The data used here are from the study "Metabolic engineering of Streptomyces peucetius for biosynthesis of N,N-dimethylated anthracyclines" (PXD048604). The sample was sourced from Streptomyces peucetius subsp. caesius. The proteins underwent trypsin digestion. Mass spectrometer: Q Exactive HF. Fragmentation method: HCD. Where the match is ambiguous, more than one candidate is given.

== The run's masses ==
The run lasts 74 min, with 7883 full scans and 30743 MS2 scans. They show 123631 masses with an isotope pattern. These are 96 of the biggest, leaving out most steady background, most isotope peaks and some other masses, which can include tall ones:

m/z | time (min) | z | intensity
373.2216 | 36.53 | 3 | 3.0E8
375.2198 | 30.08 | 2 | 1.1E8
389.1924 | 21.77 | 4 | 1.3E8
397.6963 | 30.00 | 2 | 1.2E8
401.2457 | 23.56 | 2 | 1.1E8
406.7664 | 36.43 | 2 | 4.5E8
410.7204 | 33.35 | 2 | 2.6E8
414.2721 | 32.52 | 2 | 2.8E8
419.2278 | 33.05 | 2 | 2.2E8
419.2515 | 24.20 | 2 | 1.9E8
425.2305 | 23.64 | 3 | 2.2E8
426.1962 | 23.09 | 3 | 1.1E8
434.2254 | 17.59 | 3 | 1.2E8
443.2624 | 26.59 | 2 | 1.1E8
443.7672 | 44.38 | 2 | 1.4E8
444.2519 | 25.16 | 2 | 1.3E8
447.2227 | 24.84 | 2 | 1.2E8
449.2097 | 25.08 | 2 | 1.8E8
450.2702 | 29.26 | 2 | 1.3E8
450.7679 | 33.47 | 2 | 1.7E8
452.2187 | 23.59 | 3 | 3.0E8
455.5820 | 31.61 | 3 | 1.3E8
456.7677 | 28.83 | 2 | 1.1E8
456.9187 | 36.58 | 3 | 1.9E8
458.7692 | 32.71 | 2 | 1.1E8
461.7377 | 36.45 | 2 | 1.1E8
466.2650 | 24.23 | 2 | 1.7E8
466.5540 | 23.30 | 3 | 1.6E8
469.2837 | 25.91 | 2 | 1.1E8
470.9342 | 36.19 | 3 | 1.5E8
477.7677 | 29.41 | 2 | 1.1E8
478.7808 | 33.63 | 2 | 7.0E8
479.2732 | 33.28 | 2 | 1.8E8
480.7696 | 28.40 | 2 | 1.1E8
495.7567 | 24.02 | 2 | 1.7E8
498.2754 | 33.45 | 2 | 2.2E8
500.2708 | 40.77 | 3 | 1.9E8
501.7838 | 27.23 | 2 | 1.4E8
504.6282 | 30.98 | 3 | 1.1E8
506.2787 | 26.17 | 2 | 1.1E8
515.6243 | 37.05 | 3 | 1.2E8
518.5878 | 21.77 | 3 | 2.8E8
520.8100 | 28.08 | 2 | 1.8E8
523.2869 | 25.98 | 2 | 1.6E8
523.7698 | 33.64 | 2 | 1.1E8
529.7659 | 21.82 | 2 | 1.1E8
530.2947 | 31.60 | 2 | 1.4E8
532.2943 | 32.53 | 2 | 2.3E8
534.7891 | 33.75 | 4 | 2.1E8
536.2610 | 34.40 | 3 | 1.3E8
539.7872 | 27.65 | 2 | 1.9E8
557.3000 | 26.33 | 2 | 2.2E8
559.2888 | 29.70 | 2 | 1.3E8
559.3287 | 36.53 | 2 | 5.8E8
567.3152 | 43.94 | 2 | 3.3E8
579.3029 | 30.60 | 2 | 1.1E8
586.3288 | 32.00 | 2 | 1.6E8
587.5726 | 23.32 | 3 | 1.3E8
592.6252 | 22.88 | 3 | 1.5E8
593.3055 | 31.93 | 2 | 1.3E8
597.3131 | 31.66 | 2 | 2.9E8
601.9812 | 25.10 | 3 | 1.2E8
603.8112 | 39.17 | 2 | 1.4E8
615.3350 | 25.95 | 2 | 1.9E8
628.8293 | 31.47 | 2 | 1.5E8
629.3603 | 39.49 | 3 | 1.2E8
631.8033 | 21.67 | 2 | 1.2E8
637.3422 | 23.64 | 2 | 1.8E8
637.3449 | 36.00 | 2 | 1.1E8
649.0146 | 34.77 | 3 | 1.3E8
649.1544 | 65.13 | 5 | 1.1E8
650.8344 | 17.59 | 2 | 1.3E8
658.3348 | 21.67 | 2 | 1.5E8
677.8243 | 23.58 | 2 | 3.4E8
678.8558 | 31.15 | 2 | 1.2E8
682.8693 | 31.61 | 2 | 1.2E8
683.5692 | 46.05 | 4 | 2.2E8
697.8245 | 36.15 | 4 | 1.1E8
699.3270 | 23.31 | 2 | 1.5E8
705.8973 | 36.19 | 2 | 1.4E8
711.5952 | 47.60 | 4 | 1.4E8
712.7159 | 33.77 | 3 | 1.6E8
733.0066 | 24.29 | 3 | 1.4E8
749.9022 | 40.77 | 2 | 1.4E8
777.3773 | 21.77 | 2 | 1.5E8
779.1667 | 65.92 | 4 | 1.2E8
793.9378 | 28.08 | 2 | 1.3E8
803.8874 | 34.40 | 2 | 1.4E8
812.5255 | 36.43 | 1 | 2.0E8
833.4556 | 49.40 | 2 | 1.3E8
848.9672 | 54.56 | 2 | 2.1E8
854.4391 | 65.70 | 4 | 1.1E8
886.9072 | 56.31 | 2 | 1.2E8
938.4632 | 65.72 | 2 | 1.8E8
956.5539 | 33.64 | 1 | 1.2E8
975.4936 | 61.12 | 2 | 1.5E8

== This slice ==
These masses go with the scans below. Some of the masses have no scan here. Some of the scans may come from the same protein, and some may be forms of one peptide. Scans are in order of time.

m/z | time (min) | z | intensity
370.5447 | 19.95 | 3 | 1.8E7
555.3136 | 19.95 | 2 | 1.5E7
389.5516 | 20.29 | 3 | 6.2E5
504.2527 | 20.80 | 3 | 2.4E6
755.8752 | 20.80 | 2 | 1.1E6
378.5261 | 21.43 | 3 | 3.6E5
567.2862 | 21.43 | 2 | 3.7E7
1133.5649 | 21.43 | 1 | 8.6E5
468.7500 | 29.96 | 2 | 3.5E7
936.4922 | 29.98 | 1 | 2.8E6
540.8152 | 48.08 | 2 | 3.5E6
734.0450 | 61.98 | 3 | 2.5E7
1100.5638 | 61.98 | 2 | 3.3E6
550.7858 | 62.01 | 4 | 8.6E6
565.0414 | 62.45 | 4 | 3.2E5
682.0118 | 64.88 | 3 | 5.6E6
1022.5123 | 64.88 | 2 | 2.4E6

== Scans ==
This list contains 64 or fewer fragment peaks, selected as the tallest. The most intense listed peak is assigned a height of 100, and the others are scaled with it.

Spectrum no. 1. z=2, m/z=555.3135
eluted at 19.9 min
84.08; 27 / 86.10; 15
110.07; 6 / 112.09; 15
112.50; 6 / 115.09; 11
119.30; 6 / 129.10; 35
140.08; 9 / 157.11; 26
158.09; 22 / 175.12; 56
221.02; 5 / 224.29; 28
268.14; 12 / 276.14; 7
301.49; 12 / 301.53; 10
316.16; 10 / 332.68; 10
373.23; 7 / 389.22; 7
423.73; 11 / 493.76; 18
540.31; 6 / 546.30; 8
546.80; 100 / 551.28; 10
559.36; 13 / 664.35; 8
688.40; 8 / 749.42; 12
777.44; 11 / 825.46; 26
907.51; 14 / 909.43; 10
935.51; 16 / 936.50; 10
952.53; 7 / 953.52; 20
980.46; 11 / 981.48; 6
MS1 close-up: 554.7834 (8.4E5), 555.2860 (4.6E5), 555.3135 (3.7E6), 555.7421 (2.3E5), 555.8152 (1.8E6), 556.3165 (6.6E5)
First choice: RQHELLSAR (confidence 99%)
Matched peaks: imm L/I = 86.10 | imm H = 110.07 | imm R-NH3 = 112.09 | y1-H2O = 157.11 | y1-NH3 = 158.09 | y1 = 175.12 | b2-NH3 = 268.14 | b4^2+ = 276.14 | y3-NH3 = 316.16 | b5^2+ = 332.68 | b6^2+ = 389.22 | b7-H2O^2+ = 423.73 | precursor-H2O^2+ = 546.30 | precursor-NH3^2+ = 546.80 | y5 = 559.36 | b5 = 664.35 | y6 = 688.40 | b6 = 777.44 | y7 = 825.46 | a8 = 907.51 | b8 = 935.51 | y8-NH3 = 936.50 | y8 = 953.52

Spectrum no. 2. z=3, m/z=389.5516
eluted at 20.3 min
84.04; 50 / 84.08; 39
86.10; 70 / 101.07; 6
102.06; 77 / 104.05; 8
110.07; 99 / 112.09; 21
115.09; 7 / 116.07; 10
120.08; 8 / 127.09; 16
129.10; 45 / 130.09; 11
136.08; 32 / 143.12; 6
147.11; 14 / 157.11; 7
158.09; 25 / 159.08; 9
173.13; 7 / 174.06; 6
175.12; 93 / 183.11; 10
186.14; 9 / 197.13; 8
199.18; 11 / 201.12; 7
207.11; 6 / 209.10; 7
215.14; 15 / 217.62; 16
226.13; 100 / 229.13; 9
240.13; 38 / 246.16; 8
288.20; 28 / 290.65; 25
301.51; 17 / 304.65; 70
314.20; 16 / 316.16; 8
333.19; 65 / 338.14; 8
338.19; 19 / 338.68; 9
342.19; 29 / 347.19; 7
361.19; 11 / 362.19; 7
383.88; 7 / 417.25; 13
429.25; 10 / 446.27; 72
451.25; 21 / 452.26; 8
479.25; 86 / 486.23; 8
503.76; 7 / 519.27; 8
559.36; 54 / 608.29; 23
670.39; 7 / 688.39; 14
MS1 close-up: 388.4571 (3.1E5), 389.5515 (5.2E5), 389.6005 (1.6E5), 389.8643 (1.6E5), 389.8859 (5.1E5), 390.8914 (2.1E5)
Against scan 1, the neutral mass is about 57.02 Da heavier. Recurring here: scan 1's y1, y5 and y6. Shifted by that mass, divided by the ion's charge: scan 1's b4^2+ to 304.65, b5^2+ to 361.19.
First choice: [+57.0215]-RQHELLSAR (confidence 70%)
Matched peaks: imm E-H2O = 84.04 | imm L/I = 86.10 | imm Q = 101.07 | imm E = 102.06 | imm H = 110.07 | imm R-NH3 = 112.09 | y1-H2O = 157.11 | y1-NH3 = 158.09 | internal-SA = 159.08 | internal-LS-CO = 173.13 | y1 = 175.12 | internal-LS-H2O = 183.11 | a1 = 186.14 | internal-LS = 201.12 | y2-NH3 = 229.13 | b3^2+ = 240.13 | y2 = 246.16 | b4^2+ = 304.65 | a2 = 314.20 | y3-NH3 = 316.16 | y3 = 333.19 | b2 = 342.19 | b5^2+ = 361.19 | y4-NH3 = 429.25 | y4 = 446.27 | a3 = 451.25 | b3 = 479.25 | y5 = 559.36 | b4 = 608.29 | y6-H2O = 670.39 | y6 = 688.39

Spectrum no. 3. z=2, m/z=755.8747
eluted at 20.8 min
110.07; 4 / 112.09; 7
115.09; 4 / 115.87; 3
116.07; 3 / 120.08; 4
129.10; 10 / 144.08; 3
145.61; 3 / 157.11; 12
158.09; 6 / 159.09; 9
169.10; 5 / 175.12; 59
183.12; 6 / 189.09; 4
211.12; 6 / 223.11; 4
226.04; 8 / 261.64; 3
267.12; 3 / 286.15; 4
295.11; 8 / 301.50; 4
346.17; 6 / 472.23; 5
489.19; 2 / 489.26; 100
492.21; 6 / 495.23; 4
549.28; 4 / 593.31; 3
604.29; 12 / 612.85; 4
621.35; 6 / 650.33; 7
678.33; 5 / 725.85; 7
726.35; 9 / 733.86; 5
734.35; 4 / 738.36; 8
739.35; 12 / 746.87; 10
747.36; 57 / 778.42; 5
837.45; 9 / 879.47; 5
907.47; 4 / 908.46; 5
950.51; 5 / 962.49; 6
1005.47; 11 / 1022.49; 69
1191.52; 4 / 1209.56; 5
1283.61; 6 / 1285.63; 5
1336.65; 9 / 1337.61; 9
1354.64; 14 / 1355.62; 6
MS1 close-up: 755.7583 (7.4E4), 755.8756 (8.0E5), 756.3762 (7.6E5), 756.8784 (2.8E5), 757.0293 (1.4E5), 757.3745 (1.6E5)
First choice: RAASYTKEDWQR (confidence 99%)
Matched peaks: imm R-NH3 = 112.09 | y1-H2O = 157.11 | y1-NH3 = 158.09 | imm W = 159.09 | y1 = 175.12 | b2-NH3 = 211.12 | y2-NH3 = 286.15 | y3-NH3 = 472.23 | y3 = 489.26 | b5 = 549.28 | y4 = 604.29 | b6 = 650.33 | precursor-H2O^2+ = 746.87 | precursor-NH3^2+ = 747.36 | b7 = 778.42 | a8 = 879.47 | b8 = 907.47 | y7 = 962.49 | b9-NH3 = 1005.47 | b9 = 1022.49 | b10-NH3 = 1191.52 | y10 = 1283.61 | b11 = 1336.65 | y11-NH3 = 1337.61 | y11 = 1354.64

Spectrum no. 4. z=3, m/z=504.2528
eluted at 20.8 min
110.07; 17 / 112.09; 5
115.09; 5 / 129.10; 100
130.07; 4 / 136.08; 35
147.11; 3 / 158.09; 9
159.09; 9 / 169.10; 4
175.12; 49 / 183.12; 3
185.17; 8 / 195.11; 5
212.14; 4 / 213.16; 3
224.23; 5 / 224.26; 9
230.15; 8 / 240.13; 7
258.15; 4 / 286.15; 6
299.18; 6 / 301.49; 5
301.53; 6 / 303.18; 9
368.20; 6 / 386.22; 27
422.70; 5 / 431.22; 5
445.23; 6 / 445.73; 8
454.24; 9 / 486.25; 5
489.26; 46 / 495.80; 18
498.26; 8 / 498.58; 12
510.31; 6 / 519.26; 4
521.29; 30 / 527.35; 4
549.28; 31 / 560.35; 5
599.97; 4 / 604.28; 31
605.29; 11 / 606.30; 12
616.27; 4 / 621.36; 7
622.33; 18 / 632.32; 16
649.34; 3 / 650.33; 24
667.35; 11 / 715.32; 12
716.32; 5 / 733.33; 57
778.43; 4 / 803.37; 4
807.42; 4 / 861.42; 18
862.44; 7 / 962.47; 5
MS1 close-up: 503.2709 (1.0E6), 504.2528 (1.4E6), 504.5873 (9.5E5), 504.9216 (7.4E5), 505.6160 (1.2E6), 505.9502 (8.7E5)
The same neutral mass as scan 3, in a different charge state and at about the same time. Recurring here: that scan's b5, b6, b7, y1, y3, y4 and y7.
First choice: RAASYTKEDWQR (confidence 99%)
Matched peaks: imm R-NH3 = 112.09 | imm Y = 136.08 | y1-NH3 = 158.09 | imm W = 159.09 | y1 = 175.12 | internal-TK-H2O = 212.14 | internal-TK = 230.15 | internal-KE-H2O = 240.13 | internal-KE = 258.15 | y2-NH3 = 286.15 | b3 = 299.18 | y2 = 303.18 | b4-H2O = 368.20 | b4 = 386.22 | y6-NH3^2+ = 422.70 | y6^2+ = 431.22 | b8-H2O^2+ = 445.23 | b8-NH3^2+ = 445.73 | b8^2+ = 454.24 | y3 = 489.26 | precursor-H2O^3+ = 498.26 | precursor-NH3^3+ = 498.58 | a5 = 521.29 | b5 = 549.28 | y4 = 604.28 | a6 = 622.33 | b6-H2O = 632.32 | b6 = 650.33 | y5-H2O = 715.32 | y5 = 733.33 | b7 = 778.43 | y6 = 861.42 | y7 = 962.47

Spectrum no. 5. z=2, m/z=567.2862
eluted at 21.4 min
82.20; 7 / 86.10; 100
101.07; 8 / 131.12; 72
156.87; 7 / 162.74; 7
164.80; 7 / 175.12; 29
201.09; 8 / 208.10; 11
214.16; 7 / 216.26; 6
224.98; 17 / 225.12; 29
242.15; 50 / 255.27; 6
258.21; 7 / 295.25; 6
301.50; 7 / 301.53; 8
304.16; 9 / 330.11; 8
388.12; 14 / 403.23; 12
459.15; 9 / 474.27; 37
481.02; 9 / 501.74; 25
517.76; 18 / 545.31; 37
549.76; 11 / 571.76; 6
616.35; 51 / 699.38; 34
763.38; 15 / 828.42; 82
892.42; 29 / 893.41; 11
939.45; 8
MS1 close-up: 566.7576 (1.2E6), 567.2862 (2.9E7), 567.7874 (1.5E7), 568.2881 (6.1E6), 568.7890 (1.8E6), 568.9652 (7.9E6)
First choice: LQEM[+15.9949]AAAVER (confidence 99%)
Matched peaks: imm L/I = 86.10 | imm Q = 101.07 | y1 = 175.12 | a2 = 214.16 | b2-NH3 = 225.12 | b2 = 242.15 | y2 = 304.16 | y3 = 403.23 | y4 = 474.27 | y9-H2O^2+ = 501.74 | y5 = 545.31 | y6 = 616.35 | y7-CH4SO = 699.38 | y7 = 763.38 | y8-CH4SO = 828.42 | y8 = 892.42

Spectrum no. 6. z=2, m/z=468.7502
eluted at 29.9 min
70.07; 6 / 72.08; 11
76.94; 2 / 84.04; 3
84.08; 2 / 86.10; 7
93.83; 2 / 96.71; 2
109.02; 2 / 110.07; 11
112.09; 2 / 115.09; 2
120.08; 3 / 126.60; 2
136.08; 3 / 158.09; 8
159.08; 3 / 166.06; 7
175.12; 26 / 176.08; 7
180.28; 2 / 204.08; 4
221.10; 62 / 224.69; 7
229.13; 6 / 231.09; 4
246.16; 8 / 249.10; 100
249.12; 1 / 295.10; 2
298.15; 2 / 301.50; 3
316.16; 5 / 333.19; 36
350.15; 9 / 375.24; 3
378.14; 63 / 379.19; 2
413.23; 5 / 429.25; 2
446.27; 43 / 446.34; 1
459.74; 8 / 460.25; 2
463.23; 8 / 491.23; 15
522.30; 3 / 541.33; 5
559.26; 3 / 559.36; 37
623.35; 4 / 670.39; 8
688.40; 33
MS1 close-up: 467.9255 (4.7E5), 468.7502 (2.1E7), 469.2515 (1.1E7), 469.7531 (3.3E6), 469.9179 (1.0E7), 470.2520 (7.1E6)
Against scan 1, the neutral mass is about 173.13 Da lighter. Shared peaks include scan 1's y1, y5 and y6. Shifted by that mass: that scan's b5 to 491.23 (b4 here).
First choice: [-17.0265]-QHELLSAR (confidence 99%)
Matched peaks: a1 = 84.04 | imm L/I = 86.10 | imm H = 110.07 | imm R-NH3 = 112.09 | y1-NH3 = 158.09 | internal-SA = 159.08 | y1 = 175.12 | a2 = 221.10 | y2-NH3 = 229.13 | b2-H2O = 231.09 | y2 = 246.16 | b2 = 249.10 | y3-NH3 = 316.16 | y3 = 333.19 | a3 = 350.15 | b3 = 378.14 | y7^2+ = 413.23 | y4-NH3 = 429.25 | y4 = 446.27 | precursor-H2O^2+ = 459.74 | b4 = 491.23 | y5 = 559.36 | y6-H2O = 670.39 | y6 = 688.40

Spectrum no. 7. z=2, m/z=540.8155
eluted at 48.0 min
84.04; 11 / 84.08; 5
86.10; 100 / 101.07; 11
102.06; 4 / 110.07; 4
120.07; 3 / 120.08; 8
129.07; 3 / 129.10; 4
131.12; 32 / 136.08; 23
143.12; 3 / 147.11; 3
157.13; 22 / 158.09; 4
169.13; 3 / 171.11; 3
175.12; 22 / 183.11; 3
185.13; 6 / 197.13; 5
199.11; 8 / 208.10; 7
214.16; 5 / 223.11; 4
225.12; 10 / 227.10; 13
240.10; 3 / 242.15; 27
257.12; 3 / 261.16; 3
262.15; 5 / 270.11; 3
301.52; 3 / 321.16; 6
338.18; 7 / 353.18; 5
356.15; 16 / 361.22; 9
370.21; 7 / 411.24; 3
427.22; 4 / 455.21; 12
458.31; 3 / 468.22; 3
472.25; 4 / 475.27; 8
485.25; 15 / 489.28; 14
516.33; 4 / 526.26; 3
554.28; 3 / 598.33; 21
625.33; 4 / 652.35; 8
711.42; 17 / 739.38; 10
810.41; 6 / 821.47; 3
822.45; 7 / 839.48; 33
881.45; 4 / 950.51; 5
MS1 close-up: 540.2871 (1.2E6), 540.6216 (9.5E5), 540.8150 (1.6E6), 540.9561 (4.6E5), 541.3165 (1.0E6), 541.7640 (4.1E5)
First choice: LQQILFYR (confidence 99%)
Matched peaks: imm Q-NH3 = 84.04 | imm L/I = 86.10 | imm Q = 101.07 | imm F = 120.08 | imm Y = 136.08 | y1-NH3 = 158.09 | y1 = 175.12 | a2 = 214.16 | b2-NH3 = 225.12 | b2 = 242.15 | internal-QQ = 257.12 | internal-LF = 261.16 | y2-NH3 = 321.16 | y2 = 338.18 | b3-NH3 = 353.18 | b3 = 370.21 | y3-NH3 = 468.22 | y3 = 485.25 | y4 = 598.33 | y5 = 711.42 | y6-NH3 = 822.45 | y6 = 839.48 | y7-NH3 = 950.51

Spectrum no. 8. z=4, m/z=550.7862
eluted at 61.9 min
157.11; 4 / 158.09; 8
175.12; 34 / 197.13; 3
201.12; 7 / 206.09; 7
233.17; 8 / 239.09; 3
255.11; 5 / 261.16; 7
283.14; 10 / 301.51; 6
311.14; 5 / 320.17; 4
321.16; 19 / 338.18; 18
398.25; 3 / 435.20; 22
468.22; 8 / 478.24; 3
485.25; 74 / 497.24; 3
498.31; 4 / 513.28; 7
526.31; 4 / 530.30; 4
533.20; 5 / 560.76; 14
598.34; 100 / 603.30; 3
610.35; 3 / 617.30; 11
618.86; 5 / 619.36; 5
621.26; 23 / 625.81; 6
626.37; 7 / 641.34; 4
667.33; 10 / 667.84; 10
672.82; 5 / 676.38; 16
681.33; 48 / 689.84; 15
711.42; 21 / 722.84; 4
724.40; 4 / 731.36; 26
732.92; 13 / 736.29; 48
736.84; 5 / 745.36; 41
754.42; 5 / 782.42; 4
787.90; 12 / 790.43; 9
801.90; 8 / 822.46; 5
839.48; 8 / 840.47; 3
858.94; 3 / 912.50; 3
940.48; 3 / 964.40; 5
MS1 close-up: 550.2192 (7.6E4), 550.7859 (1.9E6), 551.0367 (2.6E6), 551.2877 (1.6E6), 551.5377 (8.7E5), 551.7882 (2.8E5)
Against scan 7, the neutral mass is about 1119.50 Da heavier. The peaks in common include scan 7's y1, y2, y3, y4, y5 and y6.
First choice: RYDDADLDRLQQILFYR (confidence 99%)
Matched peaks: y1-H2O = 157.11 | y1-NH3 = 158.09 | y1 = 175.12 | internal-LF-CO = 233.17 | internal-LF = 261.16 | b5^2+ = 311.14 | b2 = 320.17 | y2-NH3 = 321.16 | y2 = 338.18 | internal-RLQ = 398.25 | b3 = 435.20 | y3-NH3 = 468.22 | y3 = 485.25 | b12^3+ = 497.24 | internal-DRLQ = 513.28 | internal-RLQQ = 526.31 | b4-NH3 = 533.20 | b9^2+ = 560.76 | y4 = 598.34 | y9-NH3^2+ = 610.35 | b10^2+ = 617.30 | y9^2+ = 618.86 | y9^2+ iso1 = 619.36 | b5 = 621.26 | y10^2+ = 676.38 | b11^2+ = 681.33 | y5 = 711.42 | y11-NH3^2+ = 724.40 | y11^2+ = 732.92 | b6 = 736.29 | b12-NH3^2+ = 736.84 | b12^2+ = 745.36 | y12^2+ = 790.43 | b13^2+ = 801.90 | y6-NH3 = 822.46 | y6 = 839.48 | b8 = 964.40

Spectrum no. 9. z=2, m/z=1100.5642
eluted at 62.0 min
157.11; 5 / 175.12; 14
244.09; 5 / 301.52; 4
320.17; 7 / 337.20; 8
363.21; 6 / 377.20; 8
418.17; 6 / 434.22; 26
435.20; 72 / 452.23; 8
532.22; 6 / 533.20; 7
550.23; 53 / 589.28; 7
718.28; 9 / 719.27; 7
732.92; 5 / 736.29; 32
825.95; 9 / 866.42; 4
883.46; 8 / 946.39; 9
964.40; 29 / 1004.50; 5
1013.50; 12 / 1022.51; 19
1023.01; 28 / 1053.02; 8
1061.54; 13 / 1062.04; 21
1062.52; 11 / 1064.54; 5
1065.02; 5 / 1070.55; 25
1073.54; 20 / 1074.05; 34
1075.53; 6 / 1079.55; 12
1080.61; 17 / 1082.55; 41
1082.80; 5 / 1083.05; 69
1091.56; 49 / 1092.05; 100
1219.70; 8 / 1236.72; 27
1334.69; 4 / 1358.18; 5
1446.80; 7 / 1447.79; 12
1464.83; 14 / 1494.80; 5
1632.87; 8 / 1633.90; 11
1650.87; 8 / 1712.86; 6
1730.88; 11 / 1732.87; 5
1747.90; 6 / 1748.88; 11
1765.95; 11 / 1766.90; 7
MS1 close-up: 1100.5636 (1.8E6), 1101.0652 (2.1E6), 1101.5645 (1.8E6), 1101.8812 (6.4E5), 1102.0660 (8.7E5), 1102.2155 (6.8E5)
The same neutral mass as scan 8, in a different charge state and at about the same time. Recurring here: scan 8's b2, b3, b6, b8, y1 and y11^2+.
First choice: RYDDADLDRLQQILFYR (confidence 99%)
Matched peaks: y1-H2O = 157.11 | y1 = 175.12 | b2 = 320.17 | b3-NH3 = 418.17 | b3 = 435.20 | b4-H2O = 532.22 | b4-NH3 = 533.20 | b4 = 550.23 | b6-H2O = 718.28 | b6-NH3 = 719.27 | y11^2+ = 732.92 | b6 = 736.29 | y13^2+ = 825.95 | y14^2+ = 883.46 | b8-H2O = 946.39 | b8 = 964.40 | b16-H2O^2+ = 1004.50 | b16^2+ = 1013.50 | y16^2+ = 1022.51 | y16^2+ iso1 = 1023.01 | y8 = 1080.61 | precursor-H2O^2+ = 1091.56 | precursor-NH3^2+ = 1092.05 | y9-NH3 = 1219.70 | y9 = 1236.72 | y11-NH3 = 1447.79 | y11 = 1464.83 | y13-H2O = 1632.87 | y14-H2O = 1747.90 | y14-NH3 = 1748.88

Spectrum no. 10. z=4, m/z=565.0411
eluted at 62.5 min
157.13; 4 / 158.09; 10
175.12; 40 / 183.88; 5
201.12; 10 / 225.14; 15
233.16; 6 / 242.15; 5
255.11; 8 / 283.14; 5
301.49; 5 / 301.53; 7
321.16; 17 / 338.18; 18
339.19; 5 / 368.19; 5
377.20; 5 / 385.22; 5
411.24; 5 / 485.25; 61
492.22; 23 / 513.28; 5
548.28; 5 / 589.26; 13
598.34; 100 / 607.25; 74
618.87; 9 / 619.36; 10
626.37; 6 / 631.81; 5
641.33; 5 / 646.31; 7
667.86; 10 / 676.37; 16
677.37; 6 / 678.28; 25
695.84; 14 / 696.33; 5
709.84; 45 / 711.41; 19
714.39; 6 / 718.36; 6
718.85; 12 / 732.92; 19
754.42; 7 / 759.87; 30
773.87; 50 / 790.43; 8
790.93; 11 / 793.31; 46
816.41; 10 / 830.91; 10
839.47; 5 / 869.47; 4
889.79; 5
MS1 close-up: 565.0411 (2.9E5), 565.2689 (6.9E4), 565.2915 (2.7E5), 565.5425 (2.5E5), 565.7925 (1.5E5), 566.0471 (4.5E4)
Compared with scan 8, the neutral mass is about 57.02 Da heavier. Recurring here: that scan's y3, y4, y5, y6, y9^2+, y10^2+, y11^2+ and y12^2+. Shifted by that mass, divided by the ion's charge: that scan's b3 to 492.22, b5 to 678.28, b6 to 793.31, b9^2+ to 589.26, b11^2+ to 709.84.
First choice: [+57.0215]-RYDDADLDRLQQILFYR (confidence 65%)
Matched peaks: y1-NH3 = 158.09 | y1 = 175.12 | internal-LQ = 242.15 | y2-NH3 = 321.16 | y2 = 338.18 | internal-LDR = 385.22 | y3 = 485.25 | b3 = 492.22 | internal-DRLQ = 513.28 | b9^2+ = 589.26 | y4 = 598.34 | b4 = 607.25 | y9^2+ = 618.87 | y10-NH3^2+ = 667.86 | y10^2+ = 676.37 | b5 = 678.28 | b11^2+ = 709.84 | y5 = 711.41 | y11^2+ = 732.92 | b12^2+ = 773.87 | y12^2+ = 790.43 | y12^2+ iso1 = 790.93 | b6 = 793.31 | y6 = 839.47

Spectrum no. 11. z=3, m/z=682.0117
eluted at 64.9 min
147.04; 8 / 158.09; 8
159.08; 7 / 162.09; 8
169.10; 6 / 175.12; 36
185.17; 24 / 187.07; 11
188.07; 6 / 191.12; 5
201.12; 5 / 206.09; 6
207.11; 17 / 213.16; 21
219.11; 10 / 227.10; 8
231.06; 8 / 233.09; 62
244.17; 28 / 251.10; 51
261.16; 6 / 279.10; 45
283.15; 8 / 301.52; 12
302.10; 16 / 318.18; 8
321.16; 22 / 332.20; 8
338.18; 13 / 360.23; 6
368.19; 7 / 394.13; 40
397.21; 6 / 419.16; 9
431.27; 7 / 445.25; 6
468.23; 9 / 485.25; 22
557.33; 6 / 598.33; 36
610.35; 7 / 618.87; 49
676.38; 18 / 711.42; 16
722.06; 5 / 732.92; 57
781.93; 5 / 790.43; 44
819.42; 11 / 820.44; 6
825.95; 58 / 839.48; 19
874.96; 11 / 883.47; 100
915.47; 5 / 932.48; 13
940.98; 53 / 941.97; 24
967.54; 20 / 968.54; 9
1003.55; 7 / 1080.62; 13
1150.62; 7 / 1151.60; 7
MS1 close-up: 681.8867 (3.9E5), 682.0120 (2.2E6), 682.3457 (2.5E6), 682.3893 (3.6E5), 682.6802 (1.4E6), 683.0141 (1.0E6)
Relative to scan 9, this peptide measures about 156.10 Da lighter. Shared peaks include that scan's y1, y8, y11^2+, y13^2+ and y14^2+. Shifted by that mass: scan 9's b3 to 279.10 (b2 here), b4 to 394.13 (b3 here).
First choice: YDDADLDRLQQILFYR (confidence 99%)
Matched peaks: y1-NH3 = 158.09 | internal-DA-CO = 159.08 | y1 = 175.12 | internal-DA = 187.07 | internal-DD = 231.06 | a2 = 251.10 | internal-LF = 261.16 | b2 = 279.10 | internal-DDA = 302.10 | y2-NH3 = 321.16 | y2 = 338.18 | b3 = 394.13 | y3-NH3 = 468.23 | y3 = 485.25 | y4 = 598.33 | y9-NH3^2+ = 610.35 | y9^2+ = 618.87 | y10^2+ = 676.38 | y5 = 711.42 | y11^2+ = 732.92 | y12-NH3^2+ = 781.93 | y12^2+ = 790.43 | y13^2+ = 825.95 | y6 = 839.48 | y14-NH3^2+ = 874.96 | y14^2+ = 883.47 | y15-NH3^2+ = 932.48 | y15^2+ = 940.98 | y7 = 967.54 | y8 = 1080.62

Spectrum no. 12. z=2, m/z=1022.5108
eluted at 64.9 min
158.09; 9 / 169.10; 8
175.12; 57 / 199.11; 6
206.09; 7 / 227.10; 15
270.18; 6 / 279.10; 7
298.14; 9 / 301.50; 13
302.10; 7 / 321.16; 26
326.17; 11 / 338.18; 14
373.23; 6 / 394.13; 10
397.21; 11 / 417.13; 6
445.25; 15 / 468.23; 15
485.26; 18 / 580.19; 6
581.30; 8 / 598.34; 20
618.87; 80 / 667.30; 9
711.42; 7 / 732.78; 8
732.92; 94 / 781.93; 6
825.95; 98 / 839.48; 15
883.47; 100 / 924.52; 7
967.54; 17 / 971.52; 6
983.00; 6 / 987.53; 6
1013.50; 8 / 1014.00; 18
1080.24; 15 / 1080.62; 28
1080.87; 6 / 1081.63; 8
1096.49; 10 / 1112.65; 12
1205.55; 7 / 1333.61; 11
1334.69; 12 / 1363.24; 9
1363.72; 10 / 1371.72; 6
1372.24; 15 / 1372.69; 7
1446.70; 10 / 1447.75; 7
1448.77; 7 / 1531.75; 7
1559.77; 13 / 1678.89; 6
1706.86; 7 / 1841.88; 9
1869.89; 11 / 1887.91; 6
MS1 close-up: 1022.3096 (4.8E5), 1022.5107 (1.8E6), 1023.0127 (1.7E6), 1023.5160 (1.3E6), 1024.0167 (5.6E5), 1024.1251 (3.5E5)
Same neutral mass as scan 11, at another charge and at about the same time. The peaks in common include scan 11's y5, y6, y7, y8, y9^2+, y11^2+, y13^2+ and y14^2+.
First choice: YDDADLDRLQQILFYR (confidence 99%)
Matched peaks: y1-NH3 = 158.09 | y1 = 175.12 | b2 = 279.10 | internal-DDA = 302.10 | y2-NH3 = 321.16 | y2 = 338.18 | b3 = 394.13 | internal-DDAD = 417.13 | y3-NH3 = 468.23 | y3 = 485.26 | b5 = 580.19 | y4-NH3 = 581.30 | y4 = 598.34 | y9^2+ = 618.87 | b11^2+ = 667.30 | y5 = 711.42 | y11^2+ = 732.92 | y12-NH3^2+ = 781.93 | y13^2+ = 825.95 | y6 = 839.48 | y14^2+ = 883.47 | y7 = 967.54 | precursor-H2O^2+ = 1013.50 | precursor-NH3^2+ = 1014.00 | y8 = 1080.62 | b10 = 1205.55 | b11 = 1333.61 | b12 = 1446.70 | b13 = 1559.77 | b14 = 1706.86 | b15 = 1869.89

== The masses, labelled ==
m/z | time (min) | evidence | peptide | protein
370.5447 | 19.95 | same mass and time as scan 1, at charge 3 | RQHELLSAR | MerR family transcriptional regulator (A0ABY6ICW9)
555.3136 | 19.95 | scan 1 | RQHELLSAR | MerR family transcriptional regulator (A0ABY6ICW9)
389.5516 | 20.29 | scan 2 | [+57.0215]-RQHELLSAR (uncertain) | MerR family transcriptional regulator (A0ABY6ICW9), if the peptide is right
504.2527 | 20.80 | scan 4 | RAASYTKEDWQR | MerR family transcriptional regulator (A0ABY6ICW9)
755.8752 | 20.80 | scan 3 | RAASYTKEDWQR | MerR family transcriptional regulator (A0ABY6ICW9)
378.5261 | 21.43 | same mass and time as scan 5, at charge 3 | LQEM[+15.9949]AAAVER | MerR family transcriptional regulator (A0ABY6ICW9)
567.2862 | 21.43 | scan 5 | LQEM[+15.9949]AAAVER | MerR family transcriptional regulator (A0ABY6ICW9)
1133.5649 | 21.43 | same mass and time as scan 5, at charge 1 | LQEM[+15.9949]AAAVER | MerR family transcriptional regulator (A0ABY6ICW9)
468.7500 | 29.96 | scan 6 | [-17.0265]-QHELLSAR | MerR family transcriptional regulator (A0ABY6ICW9)
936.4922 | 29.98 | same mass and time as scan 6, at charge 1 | [-17.0265]-QHELLSAR | MerR family transcriptional regulator (A0ABY6ICW9)
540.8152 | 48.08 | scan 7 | LQQILFYR | MerR family transcriptional regulator (A0ABY6ICW9)
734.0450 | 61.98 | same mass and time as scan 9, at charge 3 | RYDDADLDRLQQILFYR | MerR family transcriptional regulator (A0ABY6ICW9)
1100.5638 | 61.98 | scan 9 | RYDDADLDRLQQILFYR | MerR family transcriptional regulator (A0ABY6ICW9)
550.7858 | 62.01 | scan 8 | RYDDADLDRLQQILFYR | MerR family transcriptional regulator (A0ABY6ICW9)
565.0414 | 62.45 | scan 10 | [+57.0215]-RYDDADLDRLQQILFYR (uncertain) | MerR family transcriptional regulator (A0ABY6ICW9), if the peptide is right
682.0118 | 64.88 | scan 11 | YDDADLDRLQQILFYR | MerR family transcriptional regulator (A0ABY6ICW9)
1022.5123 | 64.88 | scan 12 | YDDADLDRLQQILFYR | MerR family transcriptional regulator (A0ABY6ICW9)

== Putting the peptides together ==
- Scans 1, 3, 4, 5, 6, 7, 8, 9, 11 and 12: 7 peptides of MerR family transcriptional regulator (OGH68_20370, A0ABY6ICW9). These scans cover residues 40-56, 82-90, 94-103 and 151-162 of its 252 residues. Scans 2 and 10 may belong here too.